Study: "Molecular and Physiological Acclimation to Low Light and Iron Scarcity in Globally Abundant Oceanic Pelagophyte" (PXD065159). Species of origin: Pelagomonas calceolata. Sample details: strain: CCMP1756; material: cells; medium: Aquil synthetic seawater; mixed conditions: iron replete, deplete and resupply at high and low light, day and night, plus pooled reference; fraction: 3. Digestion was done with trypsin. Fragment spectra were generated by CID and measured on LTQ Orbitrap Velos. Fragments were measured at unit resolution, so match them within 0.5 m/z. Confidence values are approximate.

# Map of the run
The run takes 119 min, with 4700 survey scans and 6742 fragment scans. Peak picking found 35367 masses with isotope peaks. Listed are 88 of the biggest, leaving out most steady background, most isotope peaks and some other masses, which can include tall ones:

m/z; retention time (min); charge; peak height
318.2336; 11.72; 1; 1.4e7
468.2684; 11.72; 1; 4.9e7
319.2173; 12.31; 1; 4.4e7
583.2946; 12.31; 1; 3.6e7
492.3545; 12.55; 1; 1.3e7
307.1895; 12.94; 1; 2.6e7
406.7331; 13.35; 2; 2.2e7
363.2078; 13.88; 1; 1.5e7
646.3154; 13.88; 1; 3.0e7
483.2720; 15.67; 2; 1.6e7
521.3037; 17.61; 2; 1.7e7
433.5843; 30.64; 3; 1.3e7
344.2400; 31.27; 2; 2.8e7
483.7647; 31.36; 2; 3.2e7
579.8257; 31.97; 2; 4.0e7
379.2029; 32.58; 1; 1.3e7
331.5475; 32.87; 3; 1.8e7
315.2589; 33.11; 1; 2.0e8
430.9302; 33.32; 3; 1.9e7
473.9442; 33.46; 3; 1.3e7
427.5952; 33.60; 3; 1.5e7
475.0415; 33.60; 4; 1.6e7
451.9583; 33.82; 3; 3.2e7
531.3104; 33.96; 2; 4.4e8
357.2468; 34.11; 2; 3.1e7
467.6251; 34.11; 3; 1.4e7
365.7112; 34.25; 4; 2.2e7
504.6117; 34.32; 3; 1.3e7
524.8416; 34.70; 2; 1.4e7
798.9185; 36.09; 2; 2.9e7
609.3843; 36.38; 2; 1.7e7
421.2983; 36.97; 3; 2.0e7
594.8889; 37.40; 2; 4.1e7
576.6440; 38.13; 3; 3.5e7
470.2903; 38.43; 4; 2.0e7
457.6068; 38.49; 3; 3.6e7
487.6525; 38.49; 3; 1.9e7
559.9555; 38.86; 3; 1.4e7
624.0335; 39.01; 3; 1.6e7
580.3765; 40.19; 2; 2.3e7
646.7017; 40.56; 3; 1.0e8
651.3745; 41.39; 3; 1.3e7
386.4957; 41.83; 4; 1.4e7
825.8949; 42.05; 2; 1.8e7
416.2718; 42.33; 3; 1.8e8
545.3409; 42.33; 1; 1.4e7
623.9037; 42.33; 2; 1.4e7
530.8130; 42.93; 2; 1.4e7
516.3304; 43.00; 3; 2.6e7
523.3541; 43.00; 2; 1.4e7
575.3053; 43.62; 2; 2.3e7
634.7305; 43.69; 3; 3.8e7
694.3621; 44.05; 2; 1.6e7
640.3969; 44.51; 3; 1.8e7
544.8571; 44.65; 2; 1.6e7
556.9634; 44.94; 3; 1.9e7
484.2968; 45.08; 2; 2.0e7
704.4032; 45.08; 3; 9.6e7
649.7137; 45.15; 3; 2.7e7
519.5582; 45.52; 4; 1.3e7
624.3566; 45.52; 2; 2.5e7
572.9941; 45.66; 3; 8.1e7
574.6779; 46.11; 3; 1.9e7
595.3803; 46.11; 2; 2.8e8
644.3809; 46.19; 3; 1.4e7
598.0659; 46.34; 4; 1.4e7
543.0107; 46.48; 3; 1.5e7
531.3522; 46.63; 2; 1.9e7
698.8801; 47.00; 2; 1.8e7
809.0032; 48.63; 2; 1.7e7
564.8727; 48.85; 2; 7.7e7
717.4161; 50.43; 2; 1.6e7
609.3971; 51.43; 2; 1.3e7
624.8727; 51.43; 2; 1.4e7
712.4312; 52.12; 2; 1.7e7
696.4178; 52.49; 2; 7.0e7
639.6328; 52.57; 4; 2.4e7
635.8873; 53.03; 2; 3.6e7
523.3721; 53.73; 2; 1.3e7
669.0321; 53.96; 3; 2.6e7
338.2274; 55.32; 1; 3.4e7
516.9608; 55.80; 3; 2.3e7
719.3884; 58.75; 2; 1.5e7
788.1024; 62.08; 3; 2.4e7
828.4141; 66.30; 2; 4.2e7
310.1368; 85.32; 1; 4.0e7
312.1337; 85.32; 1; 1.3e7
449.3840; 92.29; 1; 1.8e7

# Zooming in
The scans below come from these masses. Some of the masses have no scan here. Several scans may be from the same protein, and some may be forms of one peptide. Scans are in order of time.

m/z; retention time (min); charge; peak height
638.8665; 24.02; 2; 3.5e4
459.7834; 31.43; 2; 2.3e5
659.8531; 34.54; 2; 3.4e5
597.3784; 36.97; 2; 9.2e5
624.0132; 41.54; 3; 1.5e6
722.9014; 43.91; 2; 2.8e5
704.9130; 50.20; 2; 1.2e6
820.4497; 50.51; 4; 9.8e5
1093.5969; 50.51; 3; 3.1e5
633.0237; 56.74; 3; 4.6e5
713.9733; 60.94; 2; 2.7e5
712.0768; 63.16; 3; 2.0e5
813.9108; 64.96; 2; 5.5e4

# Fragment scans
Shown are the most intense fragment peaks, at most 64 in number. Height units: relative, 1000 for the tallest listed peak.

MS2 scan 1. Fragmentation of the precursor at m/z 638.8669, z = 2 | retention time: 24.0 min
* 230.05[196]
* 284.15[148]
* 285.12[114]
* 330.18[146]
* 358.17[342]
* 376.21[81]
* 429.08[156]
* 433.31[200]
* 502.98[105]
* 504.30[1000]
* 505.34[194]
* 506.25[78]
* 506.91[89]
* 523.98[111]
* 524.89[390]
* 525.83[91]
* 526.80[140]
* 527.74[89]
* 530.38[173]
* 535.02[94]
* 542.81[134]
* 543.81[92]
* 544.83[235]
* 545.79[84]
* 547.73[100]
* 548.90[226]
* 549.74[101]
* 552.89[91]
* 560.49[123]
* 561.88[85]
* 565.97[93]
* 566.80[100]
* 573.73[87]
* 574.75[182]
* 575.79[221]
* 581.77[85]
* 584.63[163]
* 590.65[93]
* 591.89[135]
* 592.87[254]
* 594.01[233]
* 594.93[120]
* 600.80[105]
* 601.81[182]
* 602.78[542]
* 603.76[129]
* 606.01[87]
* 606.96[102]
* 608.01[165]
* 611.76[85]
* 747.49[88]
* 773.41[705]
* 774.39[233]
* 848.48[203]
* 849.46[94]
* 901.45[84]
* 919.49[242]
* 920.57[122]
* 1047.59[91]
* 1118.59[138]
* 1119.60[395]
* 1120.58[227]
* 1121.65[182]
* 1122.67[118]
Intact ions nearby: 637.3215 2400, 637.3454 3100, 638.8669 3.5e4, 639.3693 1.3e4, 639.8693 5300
Interpretation: [TMT6plex]-QATQDAGK[TMT6plex]
Confidence: medium, 80%
Other candidates: something else (very low, 20%)
Protein: Heat shock protein 70 (PCAL00307_LOCUS15665, A0A7S4A1B9), if the peptide is right
Fragment ions:
* 230.05[196] [?]
* 284.15[148] [?]
* 285.12[114] [?]
* 330.18[146] [a1]
* 358.17[342] [b1]
* 376.21[81] [y1]
* 429.08[156] [?]
* 433.31[200] [y2]
* 502.98[105] [?]
* 504.30[1000] [y3]
* 505.34[194] [y3 13C]
* 506.25[78] [?]
* 506.91[89] [?]
* 523.98[111] [?]
* 524.89[390] [?]
* 525.83[91] [?]
* 526.80[140] [?]
* 527.74[89] [?]
* 530.38[173] [b3]
* 535.02[94] [?]
* 542.81[134] [?]
* 543.81[92] [?]
* 544.83[235] [?]
* 545.79[84] [?]
* 547.73[100] [?]
* 548.90[226] [?]
* 549.74[101] [?]
* 552.89[91] [?]
* 560.49[123] [?]
* 561.88[85] [?]
* 565.97[93] [?]
* 566.80[100] [?]
* 573.73[87] [?]
* 574.75[182] [?]
* 575.79[221] [?]
* 581.77[85] [?]
* 584.63[163] [?]
* 590.65[93] [?]
* 591.89[135] [?]
* 592.87[254] [?]
* 594.01[233] [?]
* 594.93[120] [?]
* 600.80[105] [?]
* 601.81[182] [?]
* 602.78[542] [?]
* 603.76[129] [?]
* 606.01[87] [?]
* 606.96[102] [?]
* 608.01[165] [?]
* 611.76[85] [?]
* 747.49[88] [y5]
* 773.41[705] [b5]
* 774.39[233] [b5 13C]
* 848.48[203] [y6]
* 849.46[94] [y6 13C]
* 901.45[84] [b7]
* 919.49[242] [y7]
* 920.57[122] [y7 13C]
* 1047.59[91] [?]
* 1118.59[138] [?]
* 1119.60[395] [?]
* 1120.58[227] [?]
* 1121.65[182] [?]
* 1122.67[118] [?]

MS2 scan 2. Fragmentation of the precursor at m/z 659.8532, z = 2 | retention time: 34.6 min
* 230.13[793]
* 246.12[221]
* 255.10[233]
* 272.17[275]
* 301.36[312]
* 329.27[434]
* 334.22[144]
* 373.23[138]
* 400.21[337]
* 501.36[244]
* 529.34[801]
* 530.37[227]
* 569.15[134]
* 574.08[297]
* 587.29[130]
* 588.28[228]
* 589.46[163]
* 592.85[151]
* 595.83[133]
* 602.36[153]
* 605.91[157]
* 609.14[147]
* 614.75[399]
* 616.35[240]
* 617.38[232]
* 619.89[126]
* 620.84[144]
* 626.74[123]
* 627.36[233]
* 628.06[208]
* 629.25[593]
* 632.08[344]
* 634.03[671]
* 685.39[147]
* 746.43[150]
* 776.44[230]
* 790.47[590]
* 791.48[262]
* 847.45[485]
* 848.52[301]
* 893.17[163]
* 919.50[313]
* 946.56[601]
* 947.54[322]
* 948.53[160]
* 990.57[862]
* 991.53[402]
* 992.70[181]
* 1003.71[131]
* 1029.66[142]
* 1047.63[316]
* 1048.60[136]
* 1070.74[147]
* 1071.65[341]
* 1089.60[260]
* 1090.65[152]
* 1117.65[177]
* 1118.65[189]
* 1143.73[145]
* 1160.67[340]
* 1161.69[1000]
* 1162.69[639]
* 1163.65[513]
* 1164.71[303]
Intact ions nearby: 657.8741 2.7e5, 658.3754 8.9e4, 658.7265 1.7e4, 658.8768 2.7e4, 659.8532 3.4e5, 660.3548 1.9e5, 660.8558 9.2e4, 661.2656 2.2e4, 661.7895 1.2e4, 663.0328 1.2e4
Interpretation: [TMT6plex]-VAESC[Carbamidomethyl]AVTPR
Confidence: high, 99%
Protein: Saccharopine dehydrogenase NADP binding domain-containing protein (PECAL_3P15490, A0A8J2SGP5)
Fragment ions:
* 230.13[793] [?]
* 246.12[221] [?]
* 255.10[233] [?]
* 272.17[275] [y2]
* 301.36[312] [a1]
* 329.27[434] [b1]
* 334.22[144] [?]
* 373.23[138] [y3]
* 400.21[337] [b2]
* 501.36[244] [a3]
* 529.34[801] [b3]
* 530.37[227] [b3 13C]
* 569.15[134] [?]
* 574.08[297] [?]
* 587.29[130] [?]
* 588.28[228] [?]
* 589.46[163] [?]
* 592.85[151] [?]
* 595.83[133] [?]
* 602.36[153] [?]
* 605.91[157] [?]
* 609.14[147] [?]
* 614.75[399] [?]
* 616.35[240] [b4]
* 617.38[232] [?]
* 619.89[126] [?]
* 620.84[144] [?]
* 626.74[123] [?]
* 627.36[233] [?]
* 628.06[208] [?]
* 629.25[593] [?]
* 632.08[344] [?]
* 634.03[671] [?]
* 685.39[147] [y6-H2O]
* 746.43[150] [?]
* 776.44[230] [b5]
* 790.47[590] [y7]
* 791.48[262] [y7 13C]
* 847.45[485] [b6]
* 848.52[301] [b6 13C]
* 893.17[163] [?]
* 919.50[313] [y8]
* 946.56[601] [b7]
* 947.54[322] [b7 13C]
* 948.53[160] [?]
* 990.57[862] [y9]
* 991.53[402] [y9 13C]
* 992.70[181] [?]
* 1003.71[131] [?]
* 1029.66[142] [b8-H2O]
* 1047.63[316] [b8]
* 1048.60[136] [b8 13C]
* 1070.74[147] [?]
* 1071.65[341] [?]
* 1089.60[260] [?]
* 1090.65[152] [?]
* 1117.65[177] [?]
* 1118.65[189] [?]
* 1143.73[145] [?]
* 1160.67[340] [?]
* 1161.69[1000] [?]
* 1162.69[639] [?]
* 1163.65[513] [?]
* 1164.71[303] [?]

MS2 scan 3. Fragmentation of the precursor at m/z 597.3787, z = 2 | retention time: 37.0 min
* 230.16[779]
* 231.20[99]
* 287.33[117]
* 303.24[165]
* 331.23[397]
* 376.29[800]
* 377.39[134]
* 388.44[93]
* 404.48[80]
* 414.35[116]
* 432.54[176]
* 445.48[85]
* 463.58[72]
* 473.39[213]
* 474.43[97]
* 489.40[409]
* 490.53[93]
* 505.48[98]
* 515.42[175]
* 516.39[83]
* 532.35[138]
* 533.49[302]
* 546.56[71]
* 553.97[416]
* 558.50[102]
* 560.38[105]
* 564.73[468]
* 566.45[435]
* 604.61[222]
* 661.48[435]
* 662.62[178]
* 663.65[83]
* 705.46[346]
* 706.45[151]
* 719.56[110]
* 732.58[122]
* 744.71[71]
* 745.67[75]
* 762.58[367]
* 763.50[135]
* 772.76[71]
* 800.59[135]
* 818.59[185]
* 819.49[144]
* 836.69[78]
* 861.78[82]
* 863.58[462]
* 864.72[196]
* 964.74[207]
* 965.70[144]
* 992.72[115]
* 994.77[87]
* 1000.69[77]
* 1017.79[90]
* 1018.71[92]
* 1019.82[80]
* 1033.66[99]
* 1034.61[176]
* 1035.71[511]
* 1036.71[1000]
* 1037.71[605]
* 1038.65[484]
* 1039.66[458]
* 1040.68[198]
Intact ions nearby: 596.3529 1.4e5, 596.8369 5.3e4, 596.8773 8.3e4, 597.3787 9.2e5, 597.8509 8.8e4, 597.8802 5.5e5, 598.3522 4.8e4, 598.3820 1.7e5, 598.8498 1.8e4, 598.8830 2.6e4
Interpretation: [TMT6plex]-TTTATLK[TMT6plex]
Confidence: high, 99%
Protein: LrgB-like protein (PECAL_1P13280, A0A8J2WEB0)
Fragment ions:
* 230.16[779] [?]
* 231.20[99] [?]
* 287.33[117] [?]
* 303.24[165] [a1]
* 331.23[397] [b1]
* 376.29[800] [y1]
* 377.39[134] [y1 13C]
* 388.44[93] [?]
* 404.48[80] [a2]
* 414.35[116] [b2-H2O]
* 432.54[176] [y6 2+]
* 445.48[85] [?]
* 463.58[72] [?]
* 473.39[213] [?]
* 474.43[97] [?]
* 489.40[409] [y2]
* 490.53[93] [y2 13C]
* 505.48[98] [?]
* 515.42[175] [b3-H2O]
* 516.39[83] [?]
* 532.35[138] [?]
* 533.49[302] [b3]
* 546.56[71] [?]
* 553.97[416] [?]
* 558.50[102] [?]
* 560.38[105] [?]
* 564.73[468] [?]
* 566.45[435] [?]
* 604.61[222] [?]
* 661.48[435] [y4]
* 662.62[178] [y4 13C]
* 663.65[83] [?]
* 705.46[346] [b5]
* 706.45[151] [b5 13C]
* 719.56[110] [?]
* 732.58[122] [?]
* 744.71[71] [y5-H2O]
* 745.67[75] [?]
* 762.58[367] [y5]
* 763.50[135] [y5 13C]
* 772.76[71] [?]
* 800.59[135] [b6-H2O]
* 818.59[185] [b6]
* 819.49[144] [?]
* 836.69[78] [?]
* 861.78[82] [?]
* 863.58[462] [y6]
* 864.72[196] [y6 13C]
* 964.74[207] [?]
* 965.70[144] [?]
* 992.72[115] [?]
* 994.77[87] [?]
* 1000.69[77] [?]
* 1017.79[90] [?]
* 1018.71[92] [?]
* 1019.82[80] [?]
* 1033.66[99] [?]
* 1034.61[176] [?]
* 1035.71[511] [?]
* 1036.71[1000] [?]
* 1037.71[605] [?]
* 1038.65[484] [?]
* 1039.66[458] [?]
* 1040.68[198] [?]

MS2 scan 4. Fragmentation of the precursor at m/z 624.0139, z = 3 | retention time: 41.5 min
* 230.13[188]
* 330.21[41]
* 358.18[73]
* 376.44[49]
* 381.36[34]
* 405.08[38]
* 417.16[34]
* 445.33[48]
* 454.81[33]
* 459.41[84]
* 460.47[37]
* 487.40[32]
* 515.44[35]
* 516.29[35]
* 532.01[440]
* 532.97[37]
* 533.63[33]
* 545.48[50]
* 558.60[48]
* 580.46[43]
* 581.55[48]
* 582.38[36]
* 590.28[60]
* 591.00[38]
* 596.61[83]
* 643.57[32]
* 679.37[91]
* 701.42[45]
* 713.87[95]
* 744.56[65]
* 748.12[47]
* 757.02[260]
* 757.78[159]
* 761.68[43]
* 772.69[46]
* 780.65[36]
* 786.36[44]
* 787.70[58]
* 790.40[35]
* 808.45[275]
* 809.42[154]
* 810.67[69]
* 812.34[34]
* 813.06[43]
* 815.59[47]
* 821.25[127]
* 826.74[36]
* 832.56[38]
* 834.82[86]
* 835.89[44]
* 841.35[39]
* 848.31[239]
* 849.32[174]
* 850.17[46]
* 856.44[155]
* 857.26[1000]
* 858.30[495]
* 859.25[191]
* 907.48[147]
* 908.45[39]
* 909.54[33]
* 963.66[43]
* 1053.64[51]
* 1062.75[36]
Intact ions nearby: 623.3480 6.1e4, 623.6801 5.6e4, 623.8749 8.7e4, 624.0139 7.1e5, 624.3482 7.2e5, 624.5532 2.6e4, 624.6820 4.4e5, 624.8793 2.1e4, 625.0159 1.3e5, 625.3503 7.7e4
Interpretation: [TMT6plex]-QSYAEVMATQK[TMT6plex]R
Confidence: high, 99%
Protein: PspA/IM30 family protein (PECAL_2P07960, A0A8J2SJN9)
Fragment ions:
* 230.13[188] [?]
* 330.21[41] [a1]
* 358.18[73] [b1]
* 376.44[49] [?]
* 381.36[34] [?]
* 405.08[38] [?]
* 417.16[34] [?]
* 445.33[48] [?]
* 454.81[33] [?]
* 459.41[84] [?]
* 460.47[37] [?]
* 487.40[32] [?]
* 515.44[35] [?]
* 516.29[35] [?]
* 532.01[440] [y7 2+]
* 532.97[37] [?]
* 533.63[33] [?]
* 545.48[50] [?]
* 558.60[48] [?]
* 580.46[43] [?]
* 581.55[48] [?]
* 582.38[36] [?]
* 590.28[60] [b3-H2O]
* 591.00[38] [?]
* 596.61[83] [y8 2+]
* 643.57[32] [?]
* 679.37[91] [b4]
* 701.42[45] [?]
* 713.87[95] [y10 2+]
* 744.56[65] [?]
* 748.12[47] [?]
* 757.02[260] [y11 2+]
* 757.78[159] [?]
* 761.68[43] [?]
* 772.69[46] [?]
* 780.65[36] [?]
* 786.36[44] [?]
* 787.70[58] [?]
* 790.40[35] [b5-H2O]
* 808.45[275] [b5]
* 809.42[154] [b5 13C]
* 810.67[69] [?]
* 812.34[34] [?]
* 813.06[43] [?]
* 815.59[47] [?]
* 821.25[127] [?]
* 826.74[36] [?]
* 832.56[38] [y5]
* 834.82[86] [?]
* 835.89[44] [?]
* 841.35[39] [?]
* 848.31[239] [b11 2+]
* 849.32[174] [?]
* 850.17[46] [?]
* 856.44[155] [?]
* 857.26[1000] [?]
* 858.30[495] [?]
* 859.25[191] [?]
* 907.48[147] [b6]
* 908.45[39] [b6 13C]
* 909.54[33] [?]
* 963.66[43] [y6]
* 1053.64[51] [?]
* 1062.75[36] [y7]

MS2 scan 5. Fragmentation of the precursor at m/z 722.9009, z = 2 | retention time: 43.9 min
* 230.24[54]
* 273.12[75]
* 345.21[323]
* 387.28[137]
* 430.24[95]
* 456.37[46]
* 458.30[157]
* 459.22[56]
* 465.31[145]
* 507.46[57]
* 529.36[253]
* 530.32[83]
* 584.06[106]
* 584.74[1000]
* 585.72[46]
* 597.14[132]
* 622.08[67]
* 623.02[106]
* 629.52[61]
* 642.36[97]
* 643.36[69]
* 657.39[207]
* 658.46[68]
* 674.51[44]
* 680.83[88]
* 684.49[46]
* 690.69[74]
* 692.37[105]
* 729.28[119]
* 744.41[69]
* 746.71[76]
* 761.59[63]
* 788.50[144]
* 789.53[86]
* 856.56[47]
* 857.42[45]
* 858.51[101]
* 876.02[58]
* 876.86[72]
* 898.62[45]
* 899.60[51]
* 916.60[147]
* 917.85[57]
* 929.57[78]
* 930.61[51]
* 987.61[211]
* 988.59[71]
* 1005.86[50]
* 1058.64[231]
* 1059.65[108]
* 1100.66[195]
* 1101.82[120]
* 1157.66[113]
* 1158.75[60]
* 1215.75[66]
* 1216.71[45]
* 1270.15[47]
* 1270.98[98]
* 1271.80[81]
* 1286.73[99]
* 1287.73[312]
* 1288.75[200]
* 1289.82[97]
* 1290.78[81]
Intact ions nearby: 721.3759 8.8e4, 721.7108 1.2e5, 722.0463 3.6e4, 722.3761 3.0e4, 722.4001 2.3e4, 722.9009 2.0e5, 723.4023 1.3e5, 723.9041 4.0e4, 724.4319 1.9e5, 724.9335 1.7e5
Interpretation: [TMT6plex]-DLAQSNAEVLR
Confidence: high, 99%
Protein: Uncharacterized protein (PCAL00307_LOCUS18519, A0A7S4EC33)
Fragment ions:
* 230.24[54] [?]
* 273.12[75] [?]
* 345.21[323] [b1]
* 387.28[137] [y3]
* 430.24[95] [a2]
* 456.37[46] [?]
* 458.30[157] [b2]
* 459.22[56] [b2 13C]
* 465.31[145] [?]
* 507.46[57] [?]
* 529.36[253] [b3]
* 530.32[83] [b3 13C]
* 584.06[106] [?]
* 584.74[1000] [?]
* 585.72[46] [?]
* 597.14[132] [?]
* 622.08[67] [?]
* 623.02[106] [?]
* 629.52[61] [a4]
* 642.36[97] [?]
* 643.36[69] [?]
* 657.39[207] [b4]
* 658.46[68] [b4 13C]
* 674.51[44] [?]
* 680.83[88] [?]
* 684.49[46] [y6-NH3]
* 690.69[74] [?]
* 692.37[105] [?]
* 729.28[119] [?]
* 744.41[69] [b5]
* 746.71[76] [?]
* 761.59[63] [?]
* 788.50[144] [y7]
* 789.53[86] [y7 13C]
* 856.56[47] [?]
* 857.42[45] [?]
* 858.51[101] [b6]
* 876.02[58] [?]
* 876.86[72] [?]
* 898.62[45] [y8-H2O]
* 899.60[51] [y8-NH3]
* 916.60[147] [y8]
* 917.85[57] [?]
* 929.57[78] [b7]
* 930.61[51] [b7 13C]
* 987.61[211] [y9]
* 988.59[71] [y9 13C]
* 1005.86[50] [?]
* 1058.64[231] [b8]
* 1059.65[108] [b8 13C]
* 1100.66[195] [y10]
* 1101.82[120] [y10 13C]
* 1157.66[113] [b9]
* 1158.75[60] [b9 13C]
* 1215.75[66] [?]
* 1216.71[45] [?]
* 1270.15[47] [?]
* 1270.98[98] [?]
* 1271.80[81] [?]
* 1286.73[99] [?]
* 1287.73[312] [?]
* 1288.75[200] [?]
* 1289.82[97] [?]
* 1290.78[81] [?]

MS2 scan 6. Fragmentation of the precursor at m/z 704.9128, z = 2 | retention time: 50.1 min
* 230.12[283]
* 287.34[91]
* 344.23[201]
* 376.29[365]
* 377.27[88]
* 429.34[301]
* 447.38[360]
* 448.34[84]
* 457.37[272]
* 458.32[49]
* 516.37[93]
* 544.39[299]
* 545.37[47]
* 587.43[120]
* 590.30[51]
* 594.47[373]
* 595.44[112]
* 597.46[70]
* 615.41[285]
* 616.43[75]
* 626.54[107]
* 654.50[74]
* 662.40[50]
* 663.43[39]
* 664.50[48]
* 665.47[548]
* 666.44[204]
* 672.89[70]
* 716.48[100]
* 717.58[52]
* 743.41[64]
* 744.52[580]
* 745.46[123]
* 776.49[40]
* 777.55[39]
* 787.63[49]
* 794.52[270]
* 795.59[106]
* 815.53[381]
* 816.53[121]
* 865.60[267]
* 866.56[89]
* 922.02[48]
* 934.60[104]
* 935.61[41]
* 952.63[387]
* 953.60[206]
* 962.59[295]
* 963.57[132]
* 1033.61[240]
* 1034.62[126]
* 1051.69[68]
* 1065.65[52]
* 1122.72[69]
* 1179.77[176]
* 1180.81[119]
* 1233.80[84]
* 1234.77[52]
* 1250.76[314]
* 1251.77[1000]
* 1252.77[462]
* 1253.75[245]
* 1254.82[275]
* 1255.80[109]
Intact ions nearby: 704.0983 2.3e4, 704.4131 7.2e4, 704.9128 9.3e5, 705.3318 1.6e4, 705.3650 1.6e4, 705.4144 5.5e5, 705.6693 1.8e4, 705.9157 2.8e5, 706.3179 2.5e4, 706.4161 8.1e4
Interpretation: [TMT6plex]-GGLSAEAFAK[TMT6plex]
Confidence: high, 99%
Protein: EF-hand domain-containing protein (PECAL_1P19630, A0A8J2SDE6)
Fragment ions:
* 230.12[283] [?]
* 287.34[91] [b1]
* 344.23[201] [b2]
* 376.29[365] [y1]
* 377.27[88] [y1 13C]
* 429.34[301] [a3]
* 447.38[360] [y2]
* 448.34[84] [y2 13C]
* 457.37[272] [b3]
* 458.32[49] [b3 13C]
* 516.37[93] [a4]
* 544.39[299] [b4]
* 545.37[47] [b4 13C]
* 587.43[120] [a5]
* 590.30[51] [?]
* 594.47[373] [y3]
* 595.44[112] [y3 13C]
* 597.46[70] [b5-H2O]
* 615.41[285] [b5]
* 616.43[75] [b5 13C]
* 626.54[107] [?]
* 654.50[74] [?]
* 662.40[50] [?]
* 663.43[39] [?]
* 664.50[48] [?]
* 665.47[548] [y4]
* 666.44[204] [y4 13C]
* 672.89[70] [?]
* 716.48[100] [a6]
* 717.58[52] [?]
* 743.41[64] [?]
* 744.52[580] [b6]
* 745.46[123] [b6 13C]
* 776.49[40] [y5-H2O]
* 777.55[39] [?]
* 787.63[49] [?]
* 794.52[270] [y5]
* 795.59[106] [y5 13C]
* 815.53[381] [b7]
* 816.53[121] [b7 13C]
* 865.60[267] [y6]
* 866.56[89] [y6 13C]
* 922.02[48] [?]
* 934.60[104] [y7-H2O or a8]
* 935.61[41] [?]
* 952.63[387] [y7]
* 953.60[206] [y7 13C]
* 962.59[295] [b8]
* 963.57[132] [b8 13C]
* 1033.61[240] [b9]
* 1034.62[126] [b9 13C]
* 1051.69[68] [?]
* 1065.65[52] [y8]
* 1122.72[69] [y9]
* 1179.77[176] [?]
* 1180.81[119] [?]
* 1233.80[84] [?]
* 1234.77[52] [?]
* 1250.76[314] [?]
* 1251.77[1000] [?]
* 1252.77[462] [?]
* 1253.75[245] [?]
* 1254.82[275] [?]
* 1255.80[109] [?]

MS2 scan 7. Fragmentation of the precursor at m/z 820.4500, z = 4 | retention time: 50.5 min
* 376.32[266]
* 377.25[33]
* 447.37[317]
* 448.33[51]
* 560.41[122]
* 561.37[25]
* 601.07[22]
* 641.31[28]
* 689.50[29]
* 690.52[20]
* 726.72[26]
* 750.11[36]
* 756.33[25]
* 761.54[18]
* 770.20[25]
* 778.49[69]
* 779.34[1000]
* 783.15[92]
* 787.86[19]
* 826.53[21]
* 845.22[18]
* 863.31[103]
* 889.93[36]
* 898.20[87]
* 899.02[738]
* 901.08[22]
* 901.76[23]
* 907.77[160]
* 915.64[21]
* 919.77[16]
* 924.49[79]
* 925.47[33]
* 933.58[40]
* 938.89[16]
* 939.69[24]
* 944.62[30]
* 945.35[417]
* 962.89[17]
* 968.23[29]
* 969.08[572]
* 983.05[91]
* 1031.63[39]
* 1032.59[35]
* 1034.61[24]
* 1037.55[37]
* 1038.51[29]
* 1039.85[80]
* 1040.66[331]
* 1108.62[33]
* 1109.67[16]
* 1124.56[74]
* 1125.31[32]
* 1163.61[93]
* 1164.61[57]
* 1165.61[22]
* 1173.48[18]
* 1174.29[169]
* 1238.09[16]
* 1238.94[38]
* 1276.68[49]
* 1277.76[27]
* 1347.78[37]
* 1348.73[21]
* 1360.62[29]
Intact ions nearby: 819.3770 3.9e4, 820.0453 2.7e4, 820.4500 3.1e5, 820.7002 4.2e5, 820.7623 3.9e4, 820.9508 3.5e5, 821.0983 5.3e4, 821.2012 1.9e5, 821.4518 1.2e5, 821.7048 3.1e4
Interpretation: [TMT6plex]-QLTAGSDEPAK[TMT6plex]PAAPADPAVEDELAK[TMT6plex]
Confidence: high, 98%
Protein: PspA/IM30 family protein (PECAL_2P07960, A0A8J2SJN9)
Fragment ions:
* 376.32[266] [y1]
* 377.25[33] [y1 13C]
* 447.37[317] [y2]
* 448.33[51] [y2 13C]
* 560.41[122] [y3]
* 561.37[25] [y3 13C]
* 601.07[22] [?]
* 641.31[28] [?]
* 689.50[29] [y4]
* 690.52[20] [?]
* 726.72[26] [?]
* 750.11[36] [?]
* 756.33[25] [?]
* 761.54[18] [?]
* 770.20[25] [?]
* 778.49[69] [?]
* 779.34[1000] [b11 2+]
* 783.15[92] [?]
* 787.86[19] [?]
* 826.53[21] [?]
* 845.22[18] [?]
* 863.31[103] [b13 2+]
* 889.93[36] [?]
* 898.20[87] [?]
* 899.02[738] [?]
* 901.08[22] [?]
* 901.76[23] [?]
* 907.77[160] [?]
* 915.64[21] [y6-H2O]
* 919.77[16] [?]
* 924.49[79] [?]
* 925.47[33] [?]
* 933.58[40] [y6]
* 938.89[16] [?]
* 939.69[24] [?]
* 944.62[30] [?]
* 945.35[417] [?]
* 962.89[17] [?]
* 968.23[29] [?]
* 969.08[572] [?]
* 983.05[91] [?]
* 1031.63[39] [?]
* 1032.59[35] [?]
* 1034.61[24] [?]
* 1037.55[37] [?]
* 1038.51[29] [?]
* 1039.85[80] [?]
* 1040.66[331] [y16 2+]
* 1108.62[33] [?]
* 1109.67[16] [?]
* 1124.56[74] [?]
* 1125.31[32] [?]
* 1163.61[93] [?]
* 1164.61[57] [?]
* 1165.61[22] [?]
* 1173.48[18] [?]
* 1174.29[169] [?]
* 1238.09[16] [?]
* 1238.94[38] [?]
* 1276.68[49] [?]
* 1277.76[27] [?]
* 1347.78[37] [?]
* 1348.73[21] [?]
* 1360.62[29] [?]

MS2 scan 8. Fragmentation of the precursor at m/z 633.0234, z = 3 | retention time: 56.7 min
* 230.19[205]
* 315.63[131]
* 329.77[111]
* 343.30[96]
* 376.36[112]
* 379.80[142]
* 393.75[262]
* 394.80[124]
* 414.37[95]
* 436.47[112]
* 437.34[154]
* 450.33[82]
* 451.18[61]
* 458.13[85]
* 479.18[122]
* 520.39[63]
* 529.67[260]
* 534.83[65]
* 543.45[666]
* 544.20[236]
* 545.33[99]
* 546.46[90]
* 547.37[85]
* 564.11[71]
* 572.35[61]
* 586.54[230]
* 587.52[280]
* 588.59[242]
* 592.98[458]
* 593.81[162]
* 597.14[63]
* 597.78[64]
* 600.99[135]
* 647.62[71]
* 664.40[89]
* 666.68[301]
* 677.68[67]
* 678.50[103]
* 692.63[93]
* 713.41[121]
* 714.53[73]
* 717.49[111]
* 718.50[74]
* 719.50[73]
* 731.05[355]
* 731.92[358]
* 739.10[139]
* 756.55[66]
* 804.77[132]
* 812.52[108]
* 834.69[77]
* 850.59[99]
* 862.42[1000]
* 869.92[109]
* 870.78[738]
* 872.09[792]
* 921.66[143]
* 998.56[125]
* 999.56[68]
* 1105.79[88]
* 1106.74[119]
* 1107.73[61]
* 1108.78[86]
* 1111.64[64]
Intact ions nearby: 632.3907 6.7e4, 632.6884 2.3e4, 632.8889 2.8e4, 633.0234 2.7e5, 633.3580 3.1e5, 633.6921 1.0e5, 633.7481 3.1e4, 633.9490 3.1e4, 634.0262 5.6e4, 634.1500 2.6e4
Interpretation: [TMT6plex]-K[TMT6plex]AQLGEVFEFDR
Confidence: high, 99%
Protein: Photosystem II CP47 reaction center protein (PCAL00307_LOCUS18844, A0A7S4ECA0)
Fragment ions:
* 230.19[205] [?]
* 315.63[131] [?]
* 329.77[111] [b2 2+]
* 343.30[96] [?]
* 376.36[112] [?]
* 379.80[142] [?]
* 393.75[262] [b3 2+]
* 394.80[124] [?]
* 414.37[95] [?]
* 436.47[112] [?]
* 437.34[154] [y3]
* 450.33[82] [b4 2+]
* 451.18[61] [?]
* 458.13[85] [?]
* 479.18[122] [b5 2+]
* 520.39[63] [?]
* 529.67[260] [?]
* 534.83[65] [?]
* 543.45[666] [b6 2+]
* 544.20[236] [?]
* 545.33[99] [?]
* 546.46[90] [?]
* 547.37[85] [?]
* 564.11[71] [?]
* 572.35[61] [?]
* 586.54[230] [?]
* 587.52[280] [b1]
* 588.59[242] [?]
* 592.98[458] [b7 2+]
* 593.81[162] [?]
* 597.14[63] [?]
* 597.78[64] [?]
* 600.99[135] [?]
* 647.62[71] [?]
* 664.40[89] [?]
* 666.68[301] [b8 2+]
* 677.68[67] [?]
* 678.50[103] [?]
* 692.63[93] [?]
* 713.41[121] [y5]
* 714.53[73] [y5 13C]
* 717.49[111] [?]
* 718.50[74] [?]
* 719.50[73] [?]
* 731.05[355] [b9 2+]
* 731.92[358] [?]
* 739.10[139] [?]
* 756.55[66] [?]
* 804.77[132] [b10 2+]
* 812.52[108] [y6]
* 834.69[77] [?]
* 850.59[99] [?]
* 862.42[1000] [b11 2+]
* 869.92[109] [?]
* 870.78[738] [?]
* 872.09[792] [?]
* 921.66[143] [?]
* 998.56[125] [y8]
* 999.56[68] [y8 13C]
* 1105.79[88] [?]
* 1106.74[119] [?]
* 1107.73[61] [?]
* 1108.78[86] [?]
* 1111.64[64] [y9]

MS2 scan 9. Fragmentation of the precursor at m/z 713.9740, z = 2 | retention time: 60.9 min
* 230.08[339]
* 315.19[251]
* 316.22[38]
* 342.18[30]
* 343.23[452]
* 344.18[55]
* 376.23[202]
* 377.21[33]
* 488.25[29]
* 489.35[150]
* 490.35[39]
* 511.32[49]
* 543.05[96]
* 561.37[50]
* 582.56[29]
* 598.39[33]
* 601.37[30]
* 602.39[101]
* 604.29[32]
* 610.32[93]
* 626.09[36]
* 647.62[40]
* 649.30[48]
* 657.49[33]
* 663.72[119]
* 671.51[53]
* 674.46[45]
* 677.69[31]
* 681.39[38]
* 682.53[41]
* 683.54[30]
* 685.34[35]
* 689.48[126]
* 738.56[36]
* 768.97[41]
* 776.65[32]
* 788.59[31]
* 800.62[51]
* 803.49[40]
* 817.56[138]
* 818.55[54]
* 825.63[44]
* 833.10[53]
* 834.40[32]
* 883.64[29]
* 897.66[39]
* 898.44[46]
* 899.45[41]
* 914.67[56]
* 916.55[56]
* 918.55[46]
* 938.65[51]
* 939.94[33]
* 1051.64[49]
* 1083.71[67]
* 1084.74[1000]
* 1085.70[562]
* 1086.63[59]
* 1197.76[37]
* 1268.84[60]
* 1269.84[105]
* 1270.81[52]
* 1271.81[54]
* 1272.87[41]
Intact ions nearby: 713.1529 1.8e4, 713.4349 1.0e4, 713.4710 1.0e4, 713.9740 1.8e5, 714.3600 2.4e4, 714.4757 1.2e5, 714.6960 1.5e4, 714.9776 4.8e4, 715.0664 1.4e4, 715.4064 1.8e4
Interpretation: [TMT6plex]-IPAVQSLIK[TMT6plex]
Confidence: high, 99%
Protein: Heat shock protein 70 (PCAL00307_LOCUS15665, A0A7S4A1B9)
Fragment ions:
* 230.08[339] [?]
* 315.19[251] [a1]
* 316.22[38] [?]
* 342.18[30] [?]
* 343.23[452] [b1]
* 344.18[55] [?]
* 376.23[202] [y1]
* 377.21[33] [y1 13C]
* 488.25[29] [?]
* 489.35[150] [y2]
* 490.35[39] [y2 13C]
* 511.32[49] [b3]
* 543.05[96] [y8 2+]
* 561.37[50] [?]
* 582.56[29] [?]
* 598.39[33] [?]
* 601.37[30] [?]
* 602.39[101] [y3]
* 604.29[32] [?]
* 610.32[93] [b4]
* 626.09[36] [?]
* 647.62[40] [?]
* 649.30[48] [?]
* 657.49[33] [?]
* 663.72[119] [?]
* 671.51[53] [y4-H2O]
* 674.46[45] [?]
* 677.69[31] [?]
* 681.39[38] [?]
* 682.53[41] [?]
* 683.54[30] [?]
* 685.34[35] [?]
* 689.48[126] [y4]
* 738.56[36] [b5]
* 768.97[41] [?]
* 776.65[32] [?]
* 788.59[31] [?]
* 800.62[51] [?]
* 803.49[40] [?]
* 817.56[138] [y5]
* 818.55[54] [y5 13C]
* 825.63[44] [b6]
* 833.10[53] [?]
* 834.40[32] [?]
* 883.64[29] [?]
* 897.66[39] [?]
* 898.44[46] [?]
* 899.45[41] [?]
* 914.67[56] [?]
* 916.55[56] [y6]
* 918.55[46] [?]
* 938.65[51] [b7]
* 939.94[33] [?]
* 1051.64[49] [b8]
* 1083.71[67] [?]
* 1084.74[1000] [y8]
* 1085.70[562] [y8 13C]
* 1086.63[59] [?]
* 1197.76[37] [?]
* 1268.84[60] [?]
* 1269.84[105] [?]
* 1270.81[52] [?]
* 1271.81[54] [?]
* 1272.87[41] [?]

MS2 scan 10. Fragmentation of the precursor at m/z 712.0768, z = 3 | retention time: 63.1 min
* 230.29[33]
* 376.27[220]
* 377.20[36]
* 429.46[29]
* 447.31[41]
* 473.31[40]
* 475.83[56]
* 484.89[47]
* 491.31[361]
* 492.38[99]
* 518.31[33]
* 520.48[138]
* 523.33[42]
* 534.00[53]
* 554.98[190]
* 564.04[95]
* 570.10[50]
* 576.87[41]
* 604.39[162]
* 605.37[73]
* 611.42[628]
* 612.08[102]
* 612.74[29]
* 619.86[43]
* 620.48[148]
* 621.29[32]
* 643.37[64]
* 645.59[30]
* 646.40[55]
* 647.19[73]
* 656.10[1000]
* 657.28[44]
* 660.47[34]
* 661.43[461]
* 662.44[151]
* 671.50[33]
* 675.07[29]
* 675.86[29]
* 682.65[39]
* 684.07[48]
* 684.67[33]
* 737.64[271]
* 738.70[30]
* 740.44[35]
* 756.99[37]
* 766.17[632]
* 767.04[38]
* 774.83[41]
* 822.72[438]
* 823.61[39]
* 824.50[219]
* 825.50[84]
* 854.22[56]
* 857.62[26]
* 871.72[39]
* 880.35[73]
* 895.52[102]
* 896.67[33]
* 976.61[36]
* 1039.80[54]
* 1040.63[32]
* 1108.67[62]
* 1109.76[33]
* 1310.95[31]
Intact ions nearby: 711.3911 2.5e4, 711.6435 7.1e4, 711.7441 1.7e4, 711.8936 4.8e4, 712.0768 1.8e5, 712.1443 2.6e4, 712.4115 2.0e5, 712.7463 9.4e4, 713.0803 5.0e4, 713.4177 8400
Interpretation: [TMT6plex]-IINEPTAASLAYGLDK[TMT6plex]
Confidence: high, 99%
Protein: Heat shock protein 70 (PCAL00307_LOCUS15665, A0A7S4A1B9)
Fragment ions:
* 230.29[33] [?]
* 376.27[220] [y1]
* 377.20[36] [y1 13C]
* 429.46[29] [?]
* 447.31[41] [?]
* 473.31[40] [y2-H2O]
* 475.83[56] [?]
* 484.89[47] [?]
* 491.31[361] [y2]
* 492.38[99] [y2 13C]
* 518.31[33] [?]
* 520.48[138] [b8 2+]
* 523.33[42] [?]
* 534.00[53] [?]
* 554.98[190] [b9-H2O 2+]
* 564.04[95] [b9 2+]
* 570.10[50] [?]
* 576.87[41] [?]
* 604.39[162] [y3]
* 605.37[73] [y3 13C]
* 611.42[628] [b10-H2O 2+]
* 612.08[102] [?]
* 612.74[29] [?]
* 619.86[43] [?]
* 620.48[148] [b10 2+]
* 621.29[32] [?]
* 643.37[64] [y4-H2O]
* 645.59[30] [?]
* 646.40[55] [?]
* 647.19[73] [?]
* 656.10[1000] [b11 2+]
* 657.28[44] [?]
* 660.47[34] [?]
* 661.43[461] [y4]
* 662.44[151] [y4 13C]
* 671.50[33] [?]
* 675.07[29] [?]
* 675.86[29] [?]
* 682.65[39] [?]
* 684.07[48] [?]
* 684.67[33] [?]
* 737.64[271] [b12 2+]
* 738.70[30] [?]
* 740.44[35] [?]
* 756.99[37] [b13-H2O 2+]
* 766.17[632] [b13 2+]
* 767.04[38] [?]
* 774.83[41] [?]
* 822.72[438] [b14 2+]
* 823.61[39] [?]
* 824.50[219] [y5]
* 825.50[84] [y5 13C]
* 854.22[56] [?]
* 857.62[26] [?]
* 871.72[39] [?]
* 880.35[73] [?]
* 895.52[102] [y6]
* 896.67[33] [?]
* 976.61[36] [?]
* 1039.80[54] [?]
* 1040.63[32] [?]
* 1108.67[62] [b9-H2O]
* 1109.76[33] [b9-H2O 13C]
* 1310.95[31] [?]

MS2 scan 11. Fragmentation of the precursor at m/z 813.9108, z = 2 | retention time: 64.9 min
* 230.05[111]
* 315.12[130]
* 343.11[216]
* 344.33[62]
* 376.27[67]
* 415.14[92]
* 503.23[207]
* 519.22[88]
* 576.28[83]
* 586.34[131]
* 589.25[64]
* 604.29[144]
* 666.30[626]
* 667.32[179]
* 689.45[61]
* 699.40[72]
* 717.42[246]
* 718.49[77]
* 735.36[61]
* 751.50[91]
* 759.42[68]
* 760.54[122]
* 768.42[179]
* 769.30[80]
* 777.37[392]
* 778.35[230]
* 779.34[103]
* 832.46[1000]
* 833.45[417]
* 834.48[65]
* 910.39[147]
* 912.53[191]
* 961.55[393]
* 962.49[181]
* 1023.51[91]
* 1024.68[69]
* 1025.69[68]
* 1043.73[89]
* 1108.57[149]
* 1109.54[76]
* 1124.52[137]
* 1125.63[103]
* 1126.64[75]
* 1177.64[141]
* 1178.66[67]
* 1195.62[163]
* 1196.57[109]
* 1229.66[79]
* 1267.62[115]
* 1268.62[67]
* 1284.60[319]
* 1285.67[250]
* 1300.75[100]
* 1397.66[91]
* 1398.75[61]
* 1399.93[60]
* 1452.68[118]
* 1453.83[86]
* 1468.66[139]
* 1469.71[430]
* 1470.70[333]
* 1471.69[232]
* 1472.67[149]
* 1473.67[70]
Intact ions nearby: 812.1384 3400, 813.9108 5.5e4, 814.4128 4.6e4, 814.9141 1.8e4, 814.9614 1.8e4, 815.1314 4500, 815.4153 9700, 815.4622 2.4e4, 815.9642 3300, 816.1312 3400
Interpretation: [TMT6plex]-IC[Carbamidomethyl]TLDEFSWAR
Confidence: high, 99%
Protein: SET domain-containing protein (PECAL_4P08440, A0A8J2SJU3)
Fragment ions:
* 230.05[111] [?]
* 315.12[130] [a1]
* 343.11[216] [b1]
* 344.33[62] [?]
* 376.27[67] [?]
* 415.14[92] [y3-NH3]
* 503.23[207] [b2]
* 519.22[88] [y4]
* 576.28[83] [a3]
* 586.34[131] [b3-H2O]
* 589.25[64] [?]
* 604.29[144] [b3]
* 666.30[626] [y5]
* 667.32[179] [y5 13C]
* 689.45[61] [a4]
* 699.40[72] [b4-H2O]
* 717.42[246] [b4]
* 718.49[77] [b4 13C]
* 735.36[61] [?]
* 751.50[91] [?]
* 759.42[68] [?]
* 760.54[122] [?]
* 768.42[179] [?]
* 769.30[80] [?]
* 777.37[392] [y6-H2O]
* 778.35[230] [?]
* 779.34[103] [?]
* 832.46[1000] [b5]
* 833.45[417] [b5 13C]
* 834.48[65] [?]
* 910.39[147] [y7]
* 912.53[191] [?]
* 961.55[393] [b6]
* 962.49[181] [b6 13C]
* 1023.51[91] [y8]
* 1024.68[69] [y8 13C]
* 1025.69[68] [?]
* 1043.73[89] [?]
* 1108.57[149] [b7]
* 1109.54[76] [b7 13C]
* 1124.52[137] [y9]
* 1125.63[103] [y9 13C]
* 1126.64[75] [?]
* 1177.64[141] [b8-H2O]
* 1178.66[67] [b8-H2O 13C]
* 1195.62[163] [b8]
* 1196.57[109] [b8 13C]
* 1229.66[79] [?]
* 1267.62[115] [y10-NH3]
* 1268.62[67] [y10-NH3 13C]
* 1284.60[319] [y10]
* 1285.67[250] [y10 13C]
* 1300.75[100] [?]
* 1397.66[91] [?]
* 1398.75[61] [?]
* 1399.93[60] [?]
* 1452.68[118] [b10]
* 1453.83[86] [b10 13C]
* 1468.66[139] [?]
* 1469.71[430] [?]
* 1470.70[333] [?]
* 1471.69[232] [?]
* 1472.67[149] [?]
* 1473.67[70] [?]

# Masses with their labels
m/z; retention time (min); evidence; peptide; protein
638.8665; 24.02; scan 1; [TMT6plex]-QATQDAGK[TMT6plex] (uncertain); Heat shock protein 70 (A0A7S4A1B9), if the peptide is right
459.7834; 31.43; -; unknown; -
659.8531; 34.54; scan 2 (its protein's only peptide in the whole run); [TMT6plex]-VAESC[Carbamidomethyl]AVTPR; Saccharopine dehydrogenase NADP binding domain-containing protein (A0A8J2SGP5) (rests on one peptide)
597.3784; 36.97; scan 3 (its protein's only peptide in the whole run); [TMT6plex]-TTTATLK[TMT6plex]; LrgB-like protein (A0A8J2WEB0) (rests on one peptide)
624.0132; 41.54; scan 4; [TMT6plex]-QSYAEVMATQK[TMT6plex]R; PspA/IM30 family protein (A0A8J2SJN9)
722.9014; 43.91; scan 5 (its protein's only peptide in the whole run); [TMT6plex]-DLAQSNAEVLR; Uncharacterized protein (A0A7S4EC33) (rests on one peptide)
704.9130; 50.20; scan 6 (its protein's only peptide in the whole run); [TMT6plex]-GGLSAEAFAK[TMT6plex]; EF-hand domain-containing protein (A0A8J2SDE6) (rests on one peptide)
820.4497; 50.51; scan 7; [TMT6plex]-QLTAGSDEPAK[TMT6plex]PAAPADPAVEDELAK[TMT6plex]; PspA/IM30 family protein (A0A8J2SJN9)
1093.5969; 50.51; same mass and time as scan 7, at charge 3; [TMT6plex]-QLTAGSDEPAK[TMT6plex]PAAPADPAVEDELAK[TMT6plex]; PspA/IM30 family protein (A0A8J2SJN9)
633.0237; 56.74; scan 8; [TMT6plex]-K[TMT6plex]AQLGEVFEFDR; Photosystem II CP47 reaction center protein (A0A7S4ECA0)
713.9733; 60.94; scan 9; [TMT6plex]-IPAVQSLIK[TMT6plex]; Heat shock protein 70 (A0A7S4A1B9)
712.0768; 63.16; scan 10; [TMT6plex]-IINEPTAASLAYGLDK[TMT6plex]; Heat shock protein 70 (A0A7S4A1B9)
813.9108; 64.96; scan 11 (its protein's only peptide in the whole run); [TMT6plex]-IC[Carbamidomethyl]TLDEFSWAR; SET domain-containing protein (A0A8J2SJU3) (rests on one peptide)

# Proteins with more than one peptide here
- Scans 4 and 7: 2 peptides of PspA/IM30 family protein (PECAL_2P07960, A0A8J2SJN9). These scans cover residues 83-94 and 258-283 of its 291 residues.
- Scans 9 and 10: 2 peptides of Heat shock protein 70 (PCAL00307_LOCUS15665, A0A7S4A1B9). These scans cover residues 92-107 and 262-270 of its 518 residues. Scan 1 may belong here too.